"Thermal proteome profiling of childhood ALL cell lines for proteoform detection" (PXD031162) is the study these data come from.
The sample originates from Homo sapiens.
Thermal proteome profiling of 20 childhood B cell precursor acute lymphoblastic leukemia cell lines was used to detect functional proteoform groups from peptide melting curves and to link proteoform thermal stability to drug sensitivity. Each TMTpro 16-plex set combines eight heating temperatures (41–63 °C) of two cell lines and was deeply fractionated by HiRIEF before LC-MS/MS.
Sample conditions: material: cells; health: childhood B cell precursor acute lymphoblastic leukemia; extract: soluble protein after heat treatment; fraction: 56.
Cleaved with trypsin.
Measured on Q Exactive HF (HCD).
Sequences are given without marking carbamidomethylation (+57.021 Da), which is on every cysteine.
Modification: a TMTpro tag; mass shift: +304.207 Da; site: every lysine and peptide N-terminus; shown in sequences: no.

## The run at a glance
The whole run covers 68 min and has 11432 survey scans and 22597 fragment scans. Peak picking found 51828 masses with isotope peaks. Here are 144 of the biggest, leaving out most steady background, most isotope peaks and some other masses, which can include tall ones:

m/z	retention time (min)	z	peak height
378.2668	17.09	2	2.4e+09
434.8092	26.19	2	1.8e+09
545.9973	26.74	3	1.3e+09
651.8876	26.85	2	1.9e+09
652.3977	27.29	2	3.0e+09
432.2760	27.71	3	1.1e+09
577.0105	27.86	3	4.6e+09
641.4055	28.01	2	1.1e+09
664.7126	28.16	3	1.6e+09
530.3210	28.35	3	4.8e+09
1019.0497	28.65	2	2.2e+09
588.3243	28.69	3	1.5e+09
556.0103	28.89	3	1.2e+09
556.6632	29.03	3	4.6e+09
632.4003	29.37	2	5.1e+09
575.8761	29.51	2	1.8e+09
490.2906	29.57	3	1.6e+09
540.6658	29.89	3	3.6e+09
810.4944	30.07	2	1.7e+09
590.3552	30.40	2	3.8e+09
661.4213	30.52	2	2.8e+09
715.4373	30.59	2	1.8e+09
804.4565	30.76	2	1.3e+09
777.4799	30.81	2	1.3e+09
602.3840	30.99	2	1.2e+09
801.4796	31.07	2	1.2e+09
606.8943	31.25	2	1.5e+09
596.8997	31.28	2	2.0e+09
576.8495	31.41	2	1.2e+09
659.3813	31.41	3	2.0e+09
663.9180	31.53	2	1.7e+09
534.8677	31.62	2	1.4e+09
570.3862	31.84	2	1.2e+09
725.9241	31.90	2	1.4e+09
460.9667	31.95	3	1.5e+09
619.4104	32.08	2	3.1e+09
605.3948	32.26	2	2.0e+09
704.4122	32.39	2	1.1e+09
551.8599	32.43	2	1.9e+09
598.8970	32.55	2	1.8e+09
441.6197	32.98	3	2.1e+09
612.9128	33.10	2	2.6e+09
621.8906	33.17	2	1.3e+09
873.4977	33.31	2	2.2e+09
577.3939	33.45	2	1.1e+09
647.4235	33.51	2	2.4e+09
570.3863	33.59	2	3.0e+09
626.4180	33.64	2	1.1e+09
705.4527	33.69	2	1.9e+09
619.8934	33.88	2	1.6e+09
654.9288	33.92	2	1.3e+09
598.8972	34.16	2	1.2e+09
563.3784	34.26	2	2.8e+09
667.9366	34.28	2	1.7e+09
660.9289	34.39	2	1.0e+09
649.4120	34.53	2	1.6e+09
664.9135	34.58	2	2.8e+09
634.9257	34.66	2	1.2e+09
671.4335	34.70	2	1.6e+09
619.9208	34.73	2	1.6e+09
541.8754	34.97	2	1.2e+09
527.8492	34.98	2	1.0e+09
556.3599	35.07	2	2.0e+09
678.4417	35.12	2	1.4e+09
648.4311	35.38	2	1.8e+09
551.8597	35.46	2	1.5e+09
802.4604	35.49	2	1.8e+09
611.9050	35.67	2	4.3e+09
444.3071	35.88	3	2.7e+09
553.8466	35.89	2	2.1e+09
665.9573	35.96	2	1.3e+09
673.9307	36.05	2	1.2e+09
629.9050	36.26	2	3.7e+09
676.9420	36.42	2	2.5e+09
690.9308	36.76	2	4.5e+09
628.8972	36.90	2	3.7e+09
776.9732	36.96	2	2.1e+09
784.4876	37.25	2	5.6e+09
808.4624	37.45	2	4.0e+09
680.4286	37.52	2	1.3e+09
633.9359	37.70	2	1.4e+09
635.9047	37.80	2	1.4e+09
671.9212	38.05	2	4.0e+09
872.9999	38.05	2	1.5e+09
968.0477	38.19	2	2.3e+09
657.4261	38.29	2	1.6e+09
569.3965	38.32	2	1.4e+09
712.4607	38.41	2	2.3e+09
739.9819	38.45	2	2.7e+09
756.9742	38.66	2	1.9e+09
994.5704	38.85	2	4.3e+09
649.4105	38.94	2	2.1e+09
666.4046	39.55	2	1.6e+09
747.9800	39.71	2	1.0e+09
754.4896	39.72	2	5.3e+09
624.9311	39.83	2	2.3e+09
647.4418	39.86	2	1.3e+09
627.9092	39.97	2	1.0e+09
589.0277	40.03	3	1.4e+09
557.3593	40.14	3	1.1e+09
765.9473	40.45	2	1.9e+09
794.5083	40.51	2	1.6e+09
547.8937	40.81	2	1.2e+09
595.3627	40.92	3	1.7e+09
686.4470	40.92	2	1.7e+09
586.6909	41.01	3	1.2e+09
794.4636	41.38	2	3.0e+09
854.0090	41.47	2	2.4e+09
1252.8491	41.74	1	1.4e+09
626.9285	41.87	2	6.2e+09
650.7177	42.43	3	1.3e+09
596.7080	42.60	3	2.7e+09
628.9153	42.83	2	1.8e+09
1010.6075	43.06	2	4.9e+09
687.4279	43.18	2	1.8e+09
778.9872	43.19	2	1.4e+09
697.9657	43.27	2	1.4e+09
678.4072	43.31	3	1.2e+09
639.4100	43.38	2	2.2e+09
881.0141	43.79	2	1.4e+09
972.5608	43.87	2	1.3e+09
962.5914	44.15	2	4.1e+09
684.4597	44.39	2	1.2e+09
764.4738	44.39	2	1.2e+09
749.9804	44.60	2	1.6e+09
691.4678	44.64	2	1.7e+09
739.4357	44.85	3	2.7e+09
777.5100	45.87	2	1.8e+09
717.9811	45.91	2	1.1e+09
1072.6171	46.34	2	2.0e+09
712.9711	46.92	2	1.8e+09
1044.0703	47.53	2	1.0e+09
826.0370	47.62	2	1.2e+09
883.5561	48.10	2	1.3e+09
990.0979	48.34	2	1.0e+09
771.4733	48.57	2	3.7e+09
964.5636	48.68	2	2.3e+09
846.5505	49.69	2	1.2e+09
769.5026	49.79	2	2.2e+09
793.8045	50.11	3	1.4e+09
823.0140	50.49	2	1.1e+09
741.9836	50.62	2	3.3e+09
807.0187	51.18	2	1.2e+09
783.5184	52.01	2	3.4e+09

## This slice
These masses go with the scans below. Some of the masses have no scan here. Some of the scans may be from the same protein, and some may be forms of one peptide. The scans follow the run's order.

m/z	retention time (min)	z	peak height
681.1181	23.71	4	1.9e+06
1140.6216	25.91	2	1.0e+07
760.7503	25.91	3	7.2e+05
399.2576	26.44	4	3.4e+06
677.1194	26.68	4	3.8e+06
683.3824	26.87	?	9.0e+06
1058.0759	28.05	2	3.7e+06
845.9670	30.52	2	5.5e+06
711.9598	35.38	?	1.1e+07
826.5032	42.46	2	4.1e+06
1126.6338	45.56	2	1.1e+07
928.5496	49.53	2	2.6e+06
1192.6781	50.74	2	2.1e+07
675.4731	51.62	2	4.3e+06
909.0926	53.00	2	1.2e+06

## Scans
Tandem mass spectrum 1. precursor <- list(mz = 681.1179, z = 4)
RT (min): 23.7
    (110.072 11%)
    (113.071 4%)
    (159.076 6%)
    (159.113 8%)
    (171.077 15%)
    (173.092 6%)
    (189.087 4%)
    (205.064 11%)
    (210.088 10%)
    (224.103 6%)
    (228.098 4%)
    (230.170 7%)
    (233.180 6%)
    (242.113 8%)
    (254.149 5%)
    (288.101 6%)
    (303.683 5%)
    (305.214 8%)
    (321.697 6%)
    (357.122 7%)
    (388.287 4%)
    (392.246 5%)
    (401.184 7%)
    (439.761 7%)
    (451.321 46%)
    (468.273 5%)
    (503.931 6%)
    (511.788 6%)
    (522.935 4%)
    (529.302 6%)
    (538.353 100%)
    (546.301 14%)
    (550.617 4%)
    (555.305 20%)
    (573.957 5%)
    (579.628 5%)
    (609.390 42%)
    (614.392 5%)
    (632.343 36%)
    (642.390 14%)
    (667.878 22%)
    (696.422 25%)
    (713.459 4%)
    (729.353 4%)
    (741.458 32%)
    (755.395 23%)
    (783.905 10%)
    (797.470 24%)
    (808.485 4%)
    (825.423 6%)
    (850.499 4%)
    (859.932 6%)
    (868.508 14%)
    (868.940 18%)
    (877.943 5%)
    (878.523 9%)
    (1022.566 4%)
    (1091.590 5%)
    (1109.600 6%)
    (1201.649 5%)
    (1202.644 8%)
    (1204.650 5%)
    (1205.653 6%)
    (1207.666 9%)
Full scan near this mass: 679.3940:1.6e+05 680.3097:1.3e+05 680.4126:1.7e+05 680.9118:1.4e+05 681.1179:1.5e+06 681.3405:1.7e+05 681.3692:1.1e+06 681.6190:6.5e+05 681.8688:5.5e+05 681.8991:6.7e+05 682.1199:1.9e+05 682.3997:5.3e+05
Peak labels: 451.321 -> y1, 538.353 -> y2, 609.390 -> y3, 696.422 -> y4, 797.470 -> y5, 868.508 -> y6, 392.246 -> b1, 529.302 -> b2, 642.390 -> b3, 321.697 -> b3^2+, 741.458 -> b4, 878.523 -> b5, 439.761 -> b5^2+, 468.273 -> b6^2+, 1022.566 -> b7, 511.788 -> b7^2+, 1109.600 -> b8, 555.305 -> b8^2+, 632.343 -> b10^2+, 755.395 -> b12^2+, 503.931 -> b12^3+, 783.905 -> b13^2+, 522.935 -> b13^3+, 877.943 -> b15^2+, 850.499 -> y6-18, 1091.590 -> b8-18, 546.301 -> b8-18^2+, 825.423 -> b14-18^2+, 868.940 -> b15-18^2+, 614.392 -> a3, 713.459 -> a4, 159.076 -> GT internal, 171.077 -> TS-18 internal, 173.092 -> AT internal, 189.087 -> TS internal, 205.064 -> M(+15.99)G internal, 224.103 -> SPG-18 internal, 242.113 -> SPG internal, 254.149 -> PGV internal, 401.184 -> PGVM(+15.99) internal, 110.072 -> H immonium, 305.214 -> cleaved tag
Candidates, best first:
* SHLVHGSSPGVM(+15.99)GTSVATSASK (0.99)
Source protein: Nuclear pore complex protein Nup214 (NUP214, P35658)

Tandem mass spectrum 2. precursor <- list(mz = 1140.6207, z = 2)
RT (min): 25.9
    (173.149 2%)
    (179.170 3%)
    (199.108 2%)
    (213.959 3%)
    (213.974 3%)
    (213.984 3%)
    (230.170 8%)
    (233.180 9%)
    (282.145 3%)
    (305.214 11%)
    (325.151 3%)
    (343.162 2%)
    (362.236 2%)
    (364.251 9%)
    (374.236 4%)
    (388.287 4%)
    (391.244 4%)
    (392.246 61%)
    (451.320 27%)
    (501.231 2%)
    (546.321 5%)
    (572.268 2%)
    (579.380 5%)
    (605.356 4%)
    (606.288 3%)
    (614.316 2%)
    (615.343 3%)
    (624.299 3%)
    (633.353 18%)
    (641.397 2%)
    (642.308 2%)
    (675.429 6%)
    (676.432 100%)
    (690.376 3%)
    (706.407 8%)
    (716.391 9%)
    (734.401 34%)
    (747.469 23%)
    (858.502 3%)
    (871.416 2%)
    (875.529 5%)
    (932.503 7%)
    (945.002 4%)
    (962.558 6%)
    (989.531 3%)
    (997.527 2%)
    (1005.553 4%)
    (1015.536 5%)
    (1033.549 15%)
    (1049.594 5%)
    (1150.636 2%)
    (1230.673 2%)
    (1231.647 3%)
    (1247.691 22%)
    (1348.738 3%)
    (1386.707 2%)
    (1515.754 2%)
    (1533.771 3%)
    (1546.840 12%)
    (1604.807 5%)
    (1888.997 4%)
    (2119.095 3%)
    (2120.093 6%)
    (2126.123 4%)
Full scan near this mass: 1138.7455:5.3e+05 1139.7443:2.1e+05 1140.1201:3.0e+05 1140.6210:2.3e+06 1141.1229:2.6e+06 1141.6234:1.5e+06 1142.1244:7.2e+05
Peak labels: 451.320 -> y1, 579.380 -> y2, 676.432 -> y3, 747.469 -> y4, 875.529 -> y5, 962.558 -> y6, 1049.594 -> y7, 1150.636 -> y8, 1247.691 -> y9, 1348.738 -> y10, 1546.840 -> y12, 1888.997 -> y16, 945.002 -> y16^2+, 392.246 -> b1, 546.321 -> b3, 633.353 -> b4, 734.401 -> b5, 932.503 -> b7, 1033.549 -> b8, 1231.647 -> b10, 1533.771 -> b13, 1604.807 -> b14, 858.502 -> y5-17, 1230.673 -> y9-17, 615.343 -> b4-18, 716.391 -> b5-18, 1015.536 -> b8-18, 1515.754 -> b13-18, 364.251 -> a1, 605.356 -> a4, 706.407 -> a5, 1005.553 -> a8, 199.108 -> TP internal, 343.162 -> PGST internal, 501.231 -> PTSSQ internal, 572.268 -> PTSSQA internal, 305.214 -> cleaved tag
Candidates, best first:
* SPGSTPTTPTSSQAPQK (0.99)
Source protein: Nuclear pore complex protein Nup214 (NUP214, P35658)

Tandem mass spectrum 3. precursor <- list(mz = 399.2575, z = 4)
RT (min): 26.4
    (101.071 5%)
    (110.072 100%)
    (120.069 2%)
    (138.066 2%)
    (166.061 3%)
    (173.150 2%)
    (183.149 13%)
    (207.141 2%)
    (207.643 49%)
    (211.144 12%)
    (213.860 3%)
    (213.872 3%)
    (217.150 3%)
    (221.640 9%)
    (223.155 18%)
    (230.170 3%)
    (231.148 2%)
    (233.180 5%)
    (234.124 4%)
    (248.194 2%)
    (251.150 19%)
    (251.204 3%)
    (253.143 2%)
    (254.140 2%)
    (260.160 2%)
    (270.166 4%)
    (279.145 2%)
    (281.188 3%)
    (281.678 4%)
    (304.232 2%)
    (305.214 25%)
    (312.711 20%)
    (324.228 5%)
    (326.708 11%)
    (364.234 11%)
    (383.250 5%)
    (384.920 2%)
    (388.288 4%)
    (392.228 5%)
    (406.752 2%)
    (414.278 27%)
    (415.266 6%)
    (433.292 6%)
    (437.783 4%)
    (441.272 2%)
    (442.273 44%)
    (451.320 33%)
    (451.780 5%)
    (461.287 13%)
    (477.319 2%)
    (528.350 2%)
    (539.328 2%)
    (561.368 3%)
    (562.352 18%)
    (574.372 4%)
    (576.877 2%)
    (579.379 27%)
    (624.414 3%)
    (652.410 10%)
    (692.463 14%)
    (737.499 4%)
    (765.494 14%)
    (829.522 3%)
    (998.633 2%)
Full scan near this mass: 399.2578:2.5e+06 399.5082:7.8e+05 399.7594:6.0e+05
Peak labels: 451.320 -> y1, 579.379 -> y2, 692.463 -> y3, 829.522 -> y4, 415.266 -> y4^2+, 528.350 -> y6^2+, 576.877 -> y7^2+, 384.920 -> y7^3+, 442.273 -> b1, 221.640 -> b1^2+, 539.328 -> b2, 270.166 -> b2^2+, 652.410 -> b3, 326.708 -> b3^2+, 765.494 -> b4, 383.250 -> b4^2+, 451.780 -> b5^2+, 561.368 -> y2-18, 562.352 -> y2-17, 281.678 -> y2-17^2+, 406.752 -> y4-17^2+, 414.278 -> a1, 624.414 -> a3, 737.499 -> a4, 183.149 -> PL-28 internal, 211.144 -> PL internal, 223.155 -> LH-28 internal, 251.150 -> LH internal, 324.228 -> PLL internal, 364.234 -> LLH internal, 461.287 -> PLLH internal, 477.319 -> LLHI internal, 574.372 -> PLLHI internal, 101.071 -> Q immonium, 110.072 -> H immonium, 305.214 -> cleaved tag
Candidates, best first:
* HPLLHIQK (0.99)
Source protein: Endoplasmic reticulum resident protein 44 (ERP44, Q9BS26)

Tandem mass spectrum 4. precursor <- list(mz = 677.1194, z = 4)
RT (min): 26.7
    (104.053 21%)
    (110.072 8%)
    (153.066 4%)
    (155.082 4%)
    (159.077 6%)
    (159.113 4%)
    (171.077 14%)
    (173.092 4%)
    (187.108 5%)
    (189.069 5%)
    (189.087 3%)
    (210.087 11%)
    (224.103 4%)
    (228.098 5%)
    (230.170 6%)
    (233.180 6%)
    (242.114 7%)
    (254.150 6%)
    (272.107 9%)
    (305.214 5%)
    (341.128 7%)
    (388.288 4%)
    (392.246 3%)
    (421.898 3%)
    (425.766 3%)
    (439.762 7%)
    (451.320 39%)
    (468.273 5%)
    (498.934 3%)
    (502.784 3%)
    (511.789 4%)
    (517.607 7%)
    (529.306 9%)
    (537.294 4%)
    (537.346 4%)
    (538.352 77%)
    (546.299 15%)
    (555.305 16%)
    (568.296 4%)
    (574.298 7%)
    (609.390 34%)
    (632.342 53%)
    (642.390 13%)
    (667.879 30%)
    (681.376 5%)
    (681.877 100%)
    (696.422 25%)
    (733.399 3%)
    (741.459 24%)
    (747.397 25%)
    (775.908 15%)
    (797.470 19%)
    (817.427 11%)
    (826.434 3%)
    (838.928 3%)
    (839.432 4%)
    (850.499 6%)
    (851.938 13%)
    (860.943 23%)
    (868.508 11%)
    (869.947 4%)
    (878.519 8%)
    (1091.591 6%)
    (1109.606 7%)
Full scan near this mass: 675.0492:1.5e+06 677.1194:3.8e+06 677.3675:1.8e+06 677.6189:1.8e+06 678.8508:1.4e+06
Against scan 1, this peptide measures about 15.99 Da lighter. The peaks in common include scan 1's b8^2+, b10^2+, y1, y2, y3, y4, y5 and y6. Shifted by that mass, divided by the ion's charge: scan 1's b12^2+ to 747.397, b13^2+ to 775.908, b13^3+ to 517.607, b15^2+ to 869.947.
Peak labels: 451.320 -> y1, 538.352 -> y2, 609.390 -> y3, 696.422 -> y4, 797.470 -> y5, 868.508 -> y6, 392.246 -> b1, 529.306 -> b2, 642.390 -> b3, 741.459 -> b4, 878.519 -> b5, 439.762 -> b5^2+, 468.273 -> b6^2+, 511.789 -> b7^2+, 1109.606 -> b8, 555.305 -> b8^2+, 632.342 -> b10^2+, 421.898 -> b10^3+, 681.877 -> b11^2+, 747.397 -> b12^2+, 775.908 -> b13^2+, 517.607 -> b13^3+, 826.434 -> b14^2+, 869.947 -> b15^2+, 850.499 -> y6-18, 502.784 -> b7-18^2+, 1091.591 -> b8-18, 546.299 -> b8-18^2+, 817.427 -> b14-18^2+, 860.943 -> b15-18^2+, 155.082 -> PG internal, 159.077 -> GT internal, 159.113 -> SV-28 internal, 171.077 -> TS-18 internal, 173.092 -> AT internal, 187.108 -> SV internal, 189.069 -> MG internal, 189.087 -> TS internal, 224.103 -> SPG-18 internal, 242.114 -> SPG internal, 254.150 -> PGV internal, 104.053 -> M immonium, 110.072 -> H immonium, 305.214 -> cleaved tag
Candidates, best first:
* SHLVHGSSPGVMGTSVATSASK (0.99)
Source protein: Nuclear pore complex protein Nup214 (NUP214, P35658)

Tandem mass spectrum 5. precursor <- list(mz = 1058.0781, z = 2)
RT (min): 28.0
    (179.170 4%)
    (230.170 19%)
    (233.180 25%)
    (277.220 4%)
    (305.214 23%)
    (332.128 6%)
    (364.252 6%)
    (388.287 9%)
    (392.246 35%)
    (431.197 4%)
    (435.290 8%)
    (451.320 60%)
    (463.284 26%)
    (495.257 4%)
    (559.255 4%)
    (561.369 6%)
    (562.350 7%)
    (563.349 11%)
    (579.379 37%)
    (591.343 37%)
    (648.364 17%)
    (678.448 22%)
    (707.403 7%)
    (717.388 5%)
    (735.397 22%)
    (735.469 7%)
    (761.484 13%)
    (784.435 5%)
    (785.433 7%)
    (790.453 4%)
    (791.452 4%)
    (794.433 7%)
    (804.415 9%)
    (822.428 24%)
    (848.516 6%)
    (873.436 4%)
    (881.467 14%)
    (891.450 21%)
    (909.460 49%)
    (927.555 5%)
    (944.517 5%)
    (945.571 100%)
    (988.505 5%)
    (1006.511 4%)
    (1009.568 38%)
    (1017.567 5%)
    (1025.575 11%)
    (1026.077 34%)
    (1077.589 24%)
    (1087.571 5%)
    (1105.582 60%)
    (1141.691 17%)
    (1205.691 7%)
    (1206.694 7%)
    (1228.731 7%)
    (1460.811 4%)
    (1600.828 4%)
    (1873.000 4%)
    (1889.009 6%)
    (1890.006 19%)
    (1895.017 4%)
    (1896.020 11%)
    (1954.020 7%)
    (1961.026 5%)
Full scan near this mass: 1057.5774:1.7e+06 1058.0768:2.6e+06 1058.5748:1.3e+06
Peak labels: 451.320 -> y1, 579.379 -> y2, 678.448 -> y3, 1009.568 -> y6, 1205.691 -> y8, 392.246 -> b1, 463.284 -> b2, 591.343 -> b3, 648.364 -> b4, 735.397 -> b5, 822.428 -> b6, 909.460 -> b7, 1006.511 -> b8, 1105.582 -> b9, 561.369 -> y2-18, 562.350 -> y2-17, 761.484 -> y4-64, 848.516 -> y5-64, 945.571 -> y6-64, 1141.691 -> y8-64, 1228.731 -> y9-64, 717.388 -> b5-18, 804.415 -> b6-18, 891.450 -> b7-18, 988.505 -> b8-18, 1087.571 -> b9-18, 364.252 -> a1, 435.290 -> a2, 563.349 -> a3, 707.403 -> a5, 794.433 -> a6, 881.467 -> a7, 1077.589 -> a9, 1025.575 -> precursor-64^2+, 332.128 -> PSM(+15.99) internal, 431.197 -> VPSM(+15.99) internal, 559.255 -> PSM(+15.99)VQ internal, 305.214 -> cleaved tag, 1026.077 -> precursor-64^2+ iso1, 1206.694 -> y8 iso1
Candidates, best first:
* SAQGSSSPVPSM(+15.99)VQK picked at isotope +1 (0.99)
Source protein: Nuclear pore complex protein Nup214 (NUP214, P35658)

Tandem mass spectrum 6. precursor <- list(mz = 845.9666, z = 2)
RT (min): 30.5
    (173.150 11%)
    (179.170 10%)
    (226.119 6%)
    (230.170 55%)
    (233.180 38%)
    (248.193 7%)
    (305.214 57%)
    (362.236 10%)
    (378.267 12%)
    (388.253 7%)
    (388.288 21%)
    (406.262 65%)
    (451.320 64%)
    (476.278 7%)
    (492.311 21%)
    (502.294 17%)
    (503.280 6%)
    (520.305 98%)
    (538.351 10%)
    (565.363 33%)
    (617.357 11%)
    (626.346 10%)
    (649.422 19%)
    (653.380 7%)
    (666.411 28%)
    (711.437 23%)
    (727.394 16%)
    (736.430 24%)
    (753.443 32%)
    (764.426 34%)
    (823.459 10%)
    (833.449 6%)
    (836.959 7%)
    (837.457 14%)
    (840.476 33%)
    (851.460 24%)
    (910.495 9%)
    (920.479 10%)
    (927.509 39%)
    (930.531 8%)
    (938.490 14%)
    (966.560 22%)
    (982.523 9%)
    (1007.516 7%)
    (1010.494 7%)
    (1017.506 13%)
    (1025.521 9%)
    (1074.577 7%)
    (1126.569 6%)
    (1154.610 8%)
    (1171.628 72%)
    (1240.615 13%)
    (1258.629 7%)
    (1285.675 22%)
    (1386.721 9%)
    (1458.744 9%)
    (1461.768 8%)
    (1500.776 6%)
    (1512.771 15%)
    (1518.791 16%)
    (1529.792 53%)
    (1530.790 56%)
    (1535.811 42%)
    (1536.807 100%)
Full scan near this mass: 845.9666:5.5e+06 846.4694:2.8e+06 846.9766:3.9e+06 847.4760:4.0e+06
Peak labels: 451.320 -> y1, 565.363 -> y2, 666.411 -> y3, 753.443 -> y4, 840.476 -> y5, 927.509 -> y6, 1074.577 -> y7, 1171.628 -> y8, 1285.675 -> y9, 406.262 -> b1, 520.305 -> b2, 617.357 -> b3, 764.426 -> b4, 851.460 -> b5, 938.490 -> b6, 1025.521 -> b7, 1126.569 -> b8, 1240.615 -> b9, 1154.610 -> y8-17, 502.294 -> b2-18, 503.280 -> b2-17, 833.449 -> b5-18, 920.479 -> b6-18, 1007.516 -> b7-18, 378.267 -> a1, 492.311 -> a2, 736.430 -> a4, 823.459 -> a5, 910.495 -> a6, 836.959 -> precursor-18^2+, 837.457 -> precursor-17^2+, 305.214 -> cleaved tag
Candidates, best first:
* TNPFSSSTNK (0.99)
Source protein: Protein SDA1 homolog (SDAD1, Q9NVU7)

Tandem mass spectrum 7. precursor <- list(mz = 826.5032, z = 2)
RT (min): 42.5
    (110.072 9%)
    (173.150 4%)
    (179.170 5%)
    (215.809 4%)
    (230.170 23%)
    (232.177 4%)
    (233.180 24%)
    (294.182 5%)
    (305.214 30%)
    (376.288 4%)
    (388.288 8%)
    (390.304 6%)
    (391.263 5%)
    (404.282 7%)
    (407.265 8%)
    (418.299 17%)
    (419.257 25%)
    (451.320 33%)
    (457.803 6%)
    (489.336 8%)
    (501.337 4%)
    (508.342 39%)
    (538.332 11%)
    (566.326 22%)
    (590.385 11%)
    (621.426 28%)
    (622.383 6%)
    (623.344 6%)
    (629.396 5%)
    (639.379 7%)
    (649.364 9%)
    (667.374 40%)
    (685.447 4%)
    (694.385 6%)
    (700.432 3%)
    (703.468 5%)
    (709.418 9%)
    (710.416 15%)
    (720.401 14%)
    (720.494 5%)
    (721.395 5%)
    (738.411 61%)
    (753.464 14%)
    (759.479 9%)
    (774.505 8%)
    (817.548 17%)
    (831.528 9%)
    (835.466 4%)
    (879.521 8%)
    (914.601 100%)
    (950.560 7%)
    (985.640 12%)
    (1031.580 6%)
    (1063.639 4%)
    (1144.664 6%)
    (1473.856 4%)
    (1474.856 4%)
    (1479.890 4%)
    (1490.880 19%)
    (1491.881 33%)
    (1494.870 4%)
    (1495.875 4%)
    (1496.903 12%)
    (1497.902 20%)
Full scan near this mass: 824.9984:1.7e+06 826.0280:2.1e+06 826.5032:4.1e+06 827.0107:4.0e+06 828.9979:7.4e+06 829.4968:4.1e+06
Peak labels: 451.320 -> y1, 508.342 -> y2, 621.426 -> y3, 720.494 -> y4, 817.548 -> y5, 914.601 -> y6, 457.803 -> y6^2+, 985.640 -> y7, 419.257 -> b1, 566.326 -> b2, 667.374 -> b3, 738.411 -> b4, 835.466 -> b5, 1031.580 -> b7, 1144.664 -> b8, 703.468 -> y4-17, 649.364 -> b3-18, 720.401 -> b4-18, 391.263 -> a1, 538.332 -> a2, 639.379 -> a3, 710.416 -> a4, 294.182 -> PPV internal, 407.265 -> PPVL internal, 305.214 -> cleaved tag
Candidates, best first:
* NFTAPPVLGK (0.99)
Source protein: Nuclear pore complex protein Nup214 (NUP214, P35658)

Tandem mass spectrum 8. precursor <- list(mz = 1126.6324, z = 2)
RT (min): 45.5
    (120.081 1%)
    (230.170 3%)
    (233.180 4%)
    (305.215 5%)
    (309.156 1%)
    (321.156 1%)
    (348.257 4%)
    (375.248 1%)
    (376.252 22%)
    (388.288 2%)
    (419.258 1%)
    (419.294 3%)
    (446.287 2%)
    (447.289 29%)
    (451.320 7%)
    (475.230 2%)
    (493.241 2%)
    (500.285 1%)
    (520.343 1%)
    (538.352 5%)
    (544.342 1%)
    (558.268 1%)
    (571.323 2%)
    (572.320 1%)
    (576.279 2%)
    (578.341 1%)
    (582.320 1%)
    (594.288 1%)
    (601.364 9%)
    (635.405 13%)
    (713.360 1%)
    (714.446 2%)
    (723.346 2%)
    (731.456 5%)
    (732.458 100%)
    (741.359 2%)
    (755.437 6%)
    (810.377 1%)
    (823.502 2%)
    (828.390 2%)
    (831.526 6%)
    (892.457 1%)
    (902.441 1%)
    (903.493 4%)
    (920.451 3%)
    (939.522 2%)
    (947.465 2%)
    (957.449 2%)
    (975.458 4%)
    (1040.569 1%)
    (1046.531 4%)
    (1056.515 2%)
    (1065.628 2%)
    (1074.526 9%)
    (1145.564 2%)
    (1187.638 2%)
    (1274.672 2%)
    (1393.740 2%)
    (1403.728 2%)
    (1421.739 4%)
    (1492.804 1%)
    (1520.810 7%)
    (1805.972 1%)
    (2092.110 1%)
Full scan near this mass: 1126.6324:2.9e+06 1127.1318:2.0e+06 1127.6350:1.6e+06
Peak labels: 451.320 -> y1, 538.352 -> y2, 635.405 -> y3, 732.458 -> y4, 831.526 -> y5, 1065.628 -> y7, 1805.972 -> y15, 903.493 -> y15^2+, 376.252 -> b1, 447.289 -> b2, 544.342 -> b3, 601.364 -> b4, 755.437 -> b6, 939.522 -> b8, 1040.569 -> b9, 1187.638 -> b10, 1274.672 -> b11, 1421.739 -> b12, 1520.810 -> b13, 520.343 -> y2-18, 714.446 -> y4-18, 1403.728 -> b12-18, 348.257 -> a1, 419.294 -> a2, 1393.740 -> a12, 1492.804 -> a13, 309.156 -> PGPG internal, 493.241 -> PGPGPS internal, 120.081 -> F immonium, 305.215 -> cleaved tag
Candidates, best first:
* AAPGPGPSTFSFVPPSK (0.99)
Source protein: Nuclear pore complex protein Nup214 (NUP214, P35658)

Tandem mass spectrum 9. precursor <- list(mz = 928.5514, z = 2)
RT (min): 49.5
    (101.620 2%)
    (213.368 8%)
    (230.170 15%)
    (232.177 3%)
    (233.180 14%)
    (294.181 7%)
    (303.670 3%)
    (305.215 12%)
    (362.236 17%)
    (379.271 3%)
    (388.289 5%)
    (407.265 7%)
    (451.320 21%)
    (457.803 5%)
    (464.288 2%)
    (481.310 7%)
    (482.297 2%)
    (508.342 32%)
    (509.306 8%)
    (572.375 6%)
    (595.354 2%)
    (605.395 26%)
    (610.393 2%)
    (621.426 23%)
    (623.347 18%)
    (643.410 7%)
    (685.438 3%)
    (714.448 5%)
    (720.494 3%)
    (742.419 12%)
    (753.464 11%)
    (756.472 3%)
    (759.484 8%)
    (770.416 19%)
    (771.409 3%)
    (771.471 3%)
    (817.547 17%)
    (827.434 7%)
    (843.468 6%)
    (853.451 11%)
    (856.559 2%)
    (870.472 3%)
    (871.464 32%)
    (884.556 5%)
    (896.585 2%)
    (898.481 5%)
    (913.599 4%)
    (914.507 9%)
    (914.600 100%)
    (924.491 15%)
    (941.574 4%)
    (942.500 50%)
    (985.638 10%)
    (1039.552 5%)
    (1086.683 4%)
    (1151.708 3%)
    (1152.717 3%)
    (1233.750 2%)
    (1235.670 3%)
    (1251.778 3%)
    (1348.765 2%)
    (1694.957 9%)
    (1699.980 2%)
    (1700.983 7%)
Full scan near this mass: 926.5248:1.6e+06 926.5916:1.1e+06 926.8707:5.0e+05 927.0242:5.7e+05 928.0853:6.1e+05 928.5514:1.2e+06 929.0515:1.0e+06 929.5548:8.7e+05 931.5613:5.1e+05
Compared with scan 7, the neutral mass is about 204.10 Da heavier. Shared peaks include scan 7's y1, y2, y3, y4, y5, y6, y6^2+ and y7. Shifted by that mass: scan 7's b1 to 623.347 (b3 here), b2 to 770.416 (b4 here), b3 to 871.464 (b5 here), b4 to 942.500 (b6 here), b5 to 1039.552 (b7 here).
Peak labels: 451.320 -> y1, 508.342 -> y2, 621.426 -> y3, 720.494 -> y4, 817.547 -> y5, 914.600 -> y6, 457.803 -> y6^2+, 985.638 -> y7, 1086.683 -> y8, 1233.750 -> y9, 362.236 -> b1, 509.306 -> b2, 623.347 -> b3, 770.416 -> b4, 871.464 -> b5, 942.500 -> b6, 1039.552 -> b7, 1235.670 -> b9, 1348.765 -> b10, 853.451 -> b5-18, 924.491 -> b6-18, 481.310 -> a2, 595.354 -> a3, 742.419 -> a4, 843.468 -> a5, 914.507 -> a6, 294.181 -> PPV internal, 407.265 -> PPVL internal, 464.288 -> PPVLG internal, 305.215 -> cleaved tag
Candidates, best first:
* GFNFTAPPVLGK (0.99)
Source protein: Nuclear pore complex protein Nup214 (NUP214, P35658)

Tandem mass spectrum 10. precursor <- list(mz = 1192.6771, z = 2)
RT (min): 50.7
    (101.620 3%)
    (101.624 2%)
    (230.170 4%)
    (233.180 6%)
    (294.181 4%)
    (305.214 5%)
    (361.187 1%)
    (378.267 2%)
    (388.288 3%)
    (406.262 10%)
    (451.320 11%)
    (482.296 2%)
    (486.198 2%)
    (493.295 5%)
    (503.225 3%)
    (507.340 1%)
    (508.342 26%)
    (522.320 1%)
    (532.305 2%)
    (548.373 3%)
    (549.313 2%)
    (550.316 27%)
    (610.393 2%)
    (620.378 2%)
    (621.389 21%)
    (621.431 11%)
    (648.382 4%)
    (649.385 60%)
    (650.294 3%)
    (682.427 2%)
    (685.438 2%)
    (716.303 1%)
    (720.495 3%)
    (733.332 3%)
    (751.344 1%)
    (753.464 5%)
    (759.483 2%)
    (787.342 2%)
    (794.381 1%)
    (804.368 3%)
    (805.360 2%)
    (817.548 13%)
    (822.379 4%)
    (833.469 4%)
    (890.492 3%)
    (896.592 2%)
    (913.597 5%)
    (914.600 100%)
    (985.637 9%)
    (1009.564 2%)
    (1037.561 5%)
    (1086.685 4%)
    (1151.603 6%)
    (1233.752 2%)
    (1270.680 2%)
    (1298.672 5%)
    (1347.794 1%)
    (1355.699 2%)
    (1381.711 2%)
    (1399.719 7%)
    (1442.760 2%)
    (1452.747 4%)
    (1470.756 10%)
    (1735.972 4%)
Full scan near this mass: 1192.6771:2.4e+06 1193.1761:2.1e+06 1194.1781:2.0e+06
Relative to scan 9, this peptide measures about 528.25 Da heavier. Shared peaks include scan 9's y2, y3, y4, y5, y6, y7, y8 and y9. Shifted by that mass: scan 9's b1 to 890.492 (b7 here), b2 to 1037.561 (b8 here), b3 to 1151.603 (b9 here), b4 to 1298.672 (b10 here), b5 to 1399.719 (b11 here).
Peak labels: 451.320 -> y1, 508.342 -> y2, 621.431 -> y3, 720.495 -> y4, 817.548 -> y5, 914.600 -> y6, 985.637 -> y7, 1086.685 -> y8, 1233.752 -> y9, 1347.794 -> y10, 1735.972 -> y14, 406.262 -> b1, 493.295 -> b2, 550.316 -> b3, 649.385 -> b4, 833.469 -> b6, 890.492 -> b7, 1037.561 -> b8, 1151.603 -> b9, 1298.672 -> b10, 1399.719 -> b11, 1470.756 -> b12, 532.305 -> b3-18, 1381.711 -> b11-18, 1452.747 -> b12-18, 378.267 -> a1, 522.320 -> a3, 621.389 -> a4, 1009.564 -> a8, 1270.680 -> a10, 1442.760 -> a12, 294.181 -> PPV internal, 503.225 -> PSGFN internal, 650.294 -> PSGFNF internal, 305.214 -> cleaved tag
Candidates, best first:
* TSGVPSGFNFTAPPVLGK (0.99)
Source protein: Nuclear pore complex protein Nup214 (NUP214, P35658)

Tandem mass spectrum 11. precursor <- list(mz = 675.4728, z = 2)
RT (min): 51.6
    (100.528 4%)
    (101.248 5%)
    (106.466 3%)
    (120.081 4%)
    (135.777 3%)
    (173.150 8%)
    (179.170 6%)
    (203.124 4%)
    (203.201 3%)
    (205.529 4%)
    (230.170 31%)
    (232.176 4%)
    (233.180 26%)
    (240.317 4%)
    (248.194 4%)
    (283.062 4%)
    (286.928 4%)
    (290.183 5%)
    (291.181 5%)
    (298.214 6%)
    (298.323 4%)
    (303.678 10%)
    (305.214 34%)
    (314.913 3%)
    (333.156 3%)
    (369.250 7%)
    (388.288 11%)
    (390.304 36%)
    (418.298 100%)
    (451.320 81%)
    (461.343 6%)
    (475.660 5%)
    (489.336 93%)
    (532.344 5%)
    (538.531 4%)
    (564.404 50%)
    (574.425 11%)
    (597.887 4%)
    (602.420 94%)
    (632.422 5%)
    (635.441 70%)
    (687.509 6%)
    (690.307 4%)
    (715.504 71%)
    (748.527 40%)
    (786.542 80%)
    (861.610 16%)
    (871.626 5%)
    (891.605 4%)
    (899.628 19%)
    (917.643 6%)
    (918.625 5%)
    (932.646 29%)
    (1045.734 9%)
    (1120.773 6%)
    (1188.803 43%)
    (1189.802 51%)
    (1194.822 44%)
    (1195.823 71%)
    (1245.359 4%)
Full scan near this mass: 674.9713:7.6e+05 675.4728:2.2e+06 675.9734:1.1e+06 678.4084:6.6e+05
Peak labels: 451.320 -> y1, 564.404 -> y2, 635.441 -> y3, 748.527 -> y4, 861.610 -> y5, 932.646 -> y6, 418.298 -> b1, 489.336 -> b2, 602.420 -> b3, 715.504 -> b4, 786.542 -> b5, 899.628 -> b6, 390.304 -> a1, 461.343 -> a2, 574.425 -> a3, 687.509 -> a4, 871.626 -> a6, 298.214 -> ALL internal, 369.250 -> ALLA internal, 305.214 -> cleaved tag
Candidates, best first:
* LALLALK (0.98)
Source protein: Superkiller complex protein 3 (SKIC3, Q6PGP7)

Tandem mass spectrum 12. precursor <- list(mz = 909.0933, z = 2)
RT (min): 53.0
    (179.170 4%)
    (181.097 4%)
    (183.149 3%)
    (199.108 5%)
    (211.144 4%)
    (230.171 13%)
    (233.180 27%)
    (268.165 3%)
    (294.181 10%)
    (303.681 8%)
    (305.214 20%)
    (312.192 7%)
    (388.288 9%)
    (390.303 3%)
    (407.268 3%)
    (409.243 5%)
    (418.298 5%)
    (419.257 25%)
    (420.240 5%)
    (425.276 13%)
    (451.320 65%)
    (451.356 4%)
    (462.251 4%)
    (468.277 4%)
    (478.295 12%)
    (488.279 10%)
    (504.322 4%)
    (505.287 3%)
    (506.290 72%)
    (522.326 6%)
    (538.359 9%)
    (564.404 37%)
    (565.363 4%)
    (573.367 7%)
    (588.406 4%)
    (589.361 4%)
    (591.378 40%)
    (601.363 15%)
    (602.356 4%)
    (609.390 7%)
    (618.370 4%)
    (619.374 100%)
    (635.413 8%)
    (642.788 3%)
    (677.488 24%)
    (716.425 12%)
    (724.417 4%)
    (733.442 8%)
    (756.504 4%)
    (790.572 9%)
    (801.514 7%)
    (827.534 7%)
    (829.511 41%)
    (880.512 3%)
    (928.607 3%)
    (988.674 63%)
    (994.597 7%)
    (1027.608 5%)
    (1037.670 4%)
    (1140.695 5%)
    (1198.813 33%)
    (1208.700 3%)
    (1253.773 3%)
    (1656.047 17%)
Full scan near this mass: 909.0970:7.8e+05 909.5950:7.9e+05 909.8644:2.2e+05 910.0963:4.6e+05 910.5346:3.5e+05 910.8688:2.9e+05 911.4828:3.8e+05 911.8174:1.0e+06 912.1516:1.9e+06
Peak labels: 451.320 -> y1, 564.404 -> y2, 677.488 -> y3, 790.572 -> y4, 988.674 -> y6, 1198.813 -> y8, 419.257 -> b1, 506.290 -> b2, 619.374 -> b3, 716.425 -> b4, 829.511 -> b5, 1027.608 -> b7, 1140.695 -> b8, 1253.773 -> b9, 488.279 -> b2-18, 601.363 -> b3-18, 478.295 -> a2, 591.378 -> a3, 801.514 -> a5, 181.097 -> PT-18 internal, 183.149 -> IP-28 internal, 199.108 -> PT internal, 211.144 -> IP internal, 294.181 -> IPT-18 internal, 312.192 -> IPT internal, 409.243 -> PIPT internal, 425.276 -> IPTI internal, 522.326 -> PIPTI internal, 538.359 -> PTIII internal, 635.413 -> PIPTII internal, 305.214 -> cleaved tag
Candidates, best first:
* NSIPIPTIIIK (0.99)
Source protein: SH3 and multiple ankyrin repeat domains protein 1 (SHANK1, Q9Y566)

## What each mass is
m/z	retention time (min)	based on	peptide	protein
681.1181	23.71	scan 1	SHLVHGSSPGVM(+15.99)GTSVATSASK	NUP214
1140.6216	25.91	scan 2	SPGSTPTTPTSSQAPQK	NUP214
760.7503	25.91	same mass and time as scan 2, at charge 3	SPGSTPTTPTSSQAPQK	NUP214
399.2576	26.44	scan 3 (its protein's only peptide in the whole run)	HPLLHIQK	ERP44 (rests on one peptide)
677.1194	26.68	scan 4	SHLVHGSSPGVMGTSVATSASK	NUP214
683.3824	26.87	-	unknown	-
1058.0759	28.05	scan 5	SAQGSSSPVPSM(+15.99)VQK picked at isotope +1	NUP214
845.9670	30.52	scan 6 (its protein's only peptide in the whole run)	TNPFSSSTNK	SDAD1 (rests on one peptide)
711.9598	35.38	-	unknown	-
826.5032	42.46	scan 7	NFTAPPVLGK	NUP214
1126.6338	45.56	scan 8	AAPGPGPSTFSFVPPSK	NUP214
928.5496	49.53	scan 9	GFNFTAPPVLGK	NUP214
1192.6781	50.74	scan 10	TSGVPSGFNFTAPPVLGK	NUP214
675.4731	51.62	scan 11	LALLALK	SKIC3
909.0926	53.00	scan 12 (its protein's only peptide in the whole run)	NSIPIPTIIIK	SHANK1 (rests on one peptide)

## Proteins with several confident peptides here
- Scans 1, 2, 4, 5, 7, 8, 9 and 10: 7 peptides of Nuclear pore complex protein Nup214 (NUP214, P35658). These scans cover residues 430-446, 511-527, 651-665, 1038-1059 and 1365-1382 of its 2090 residues.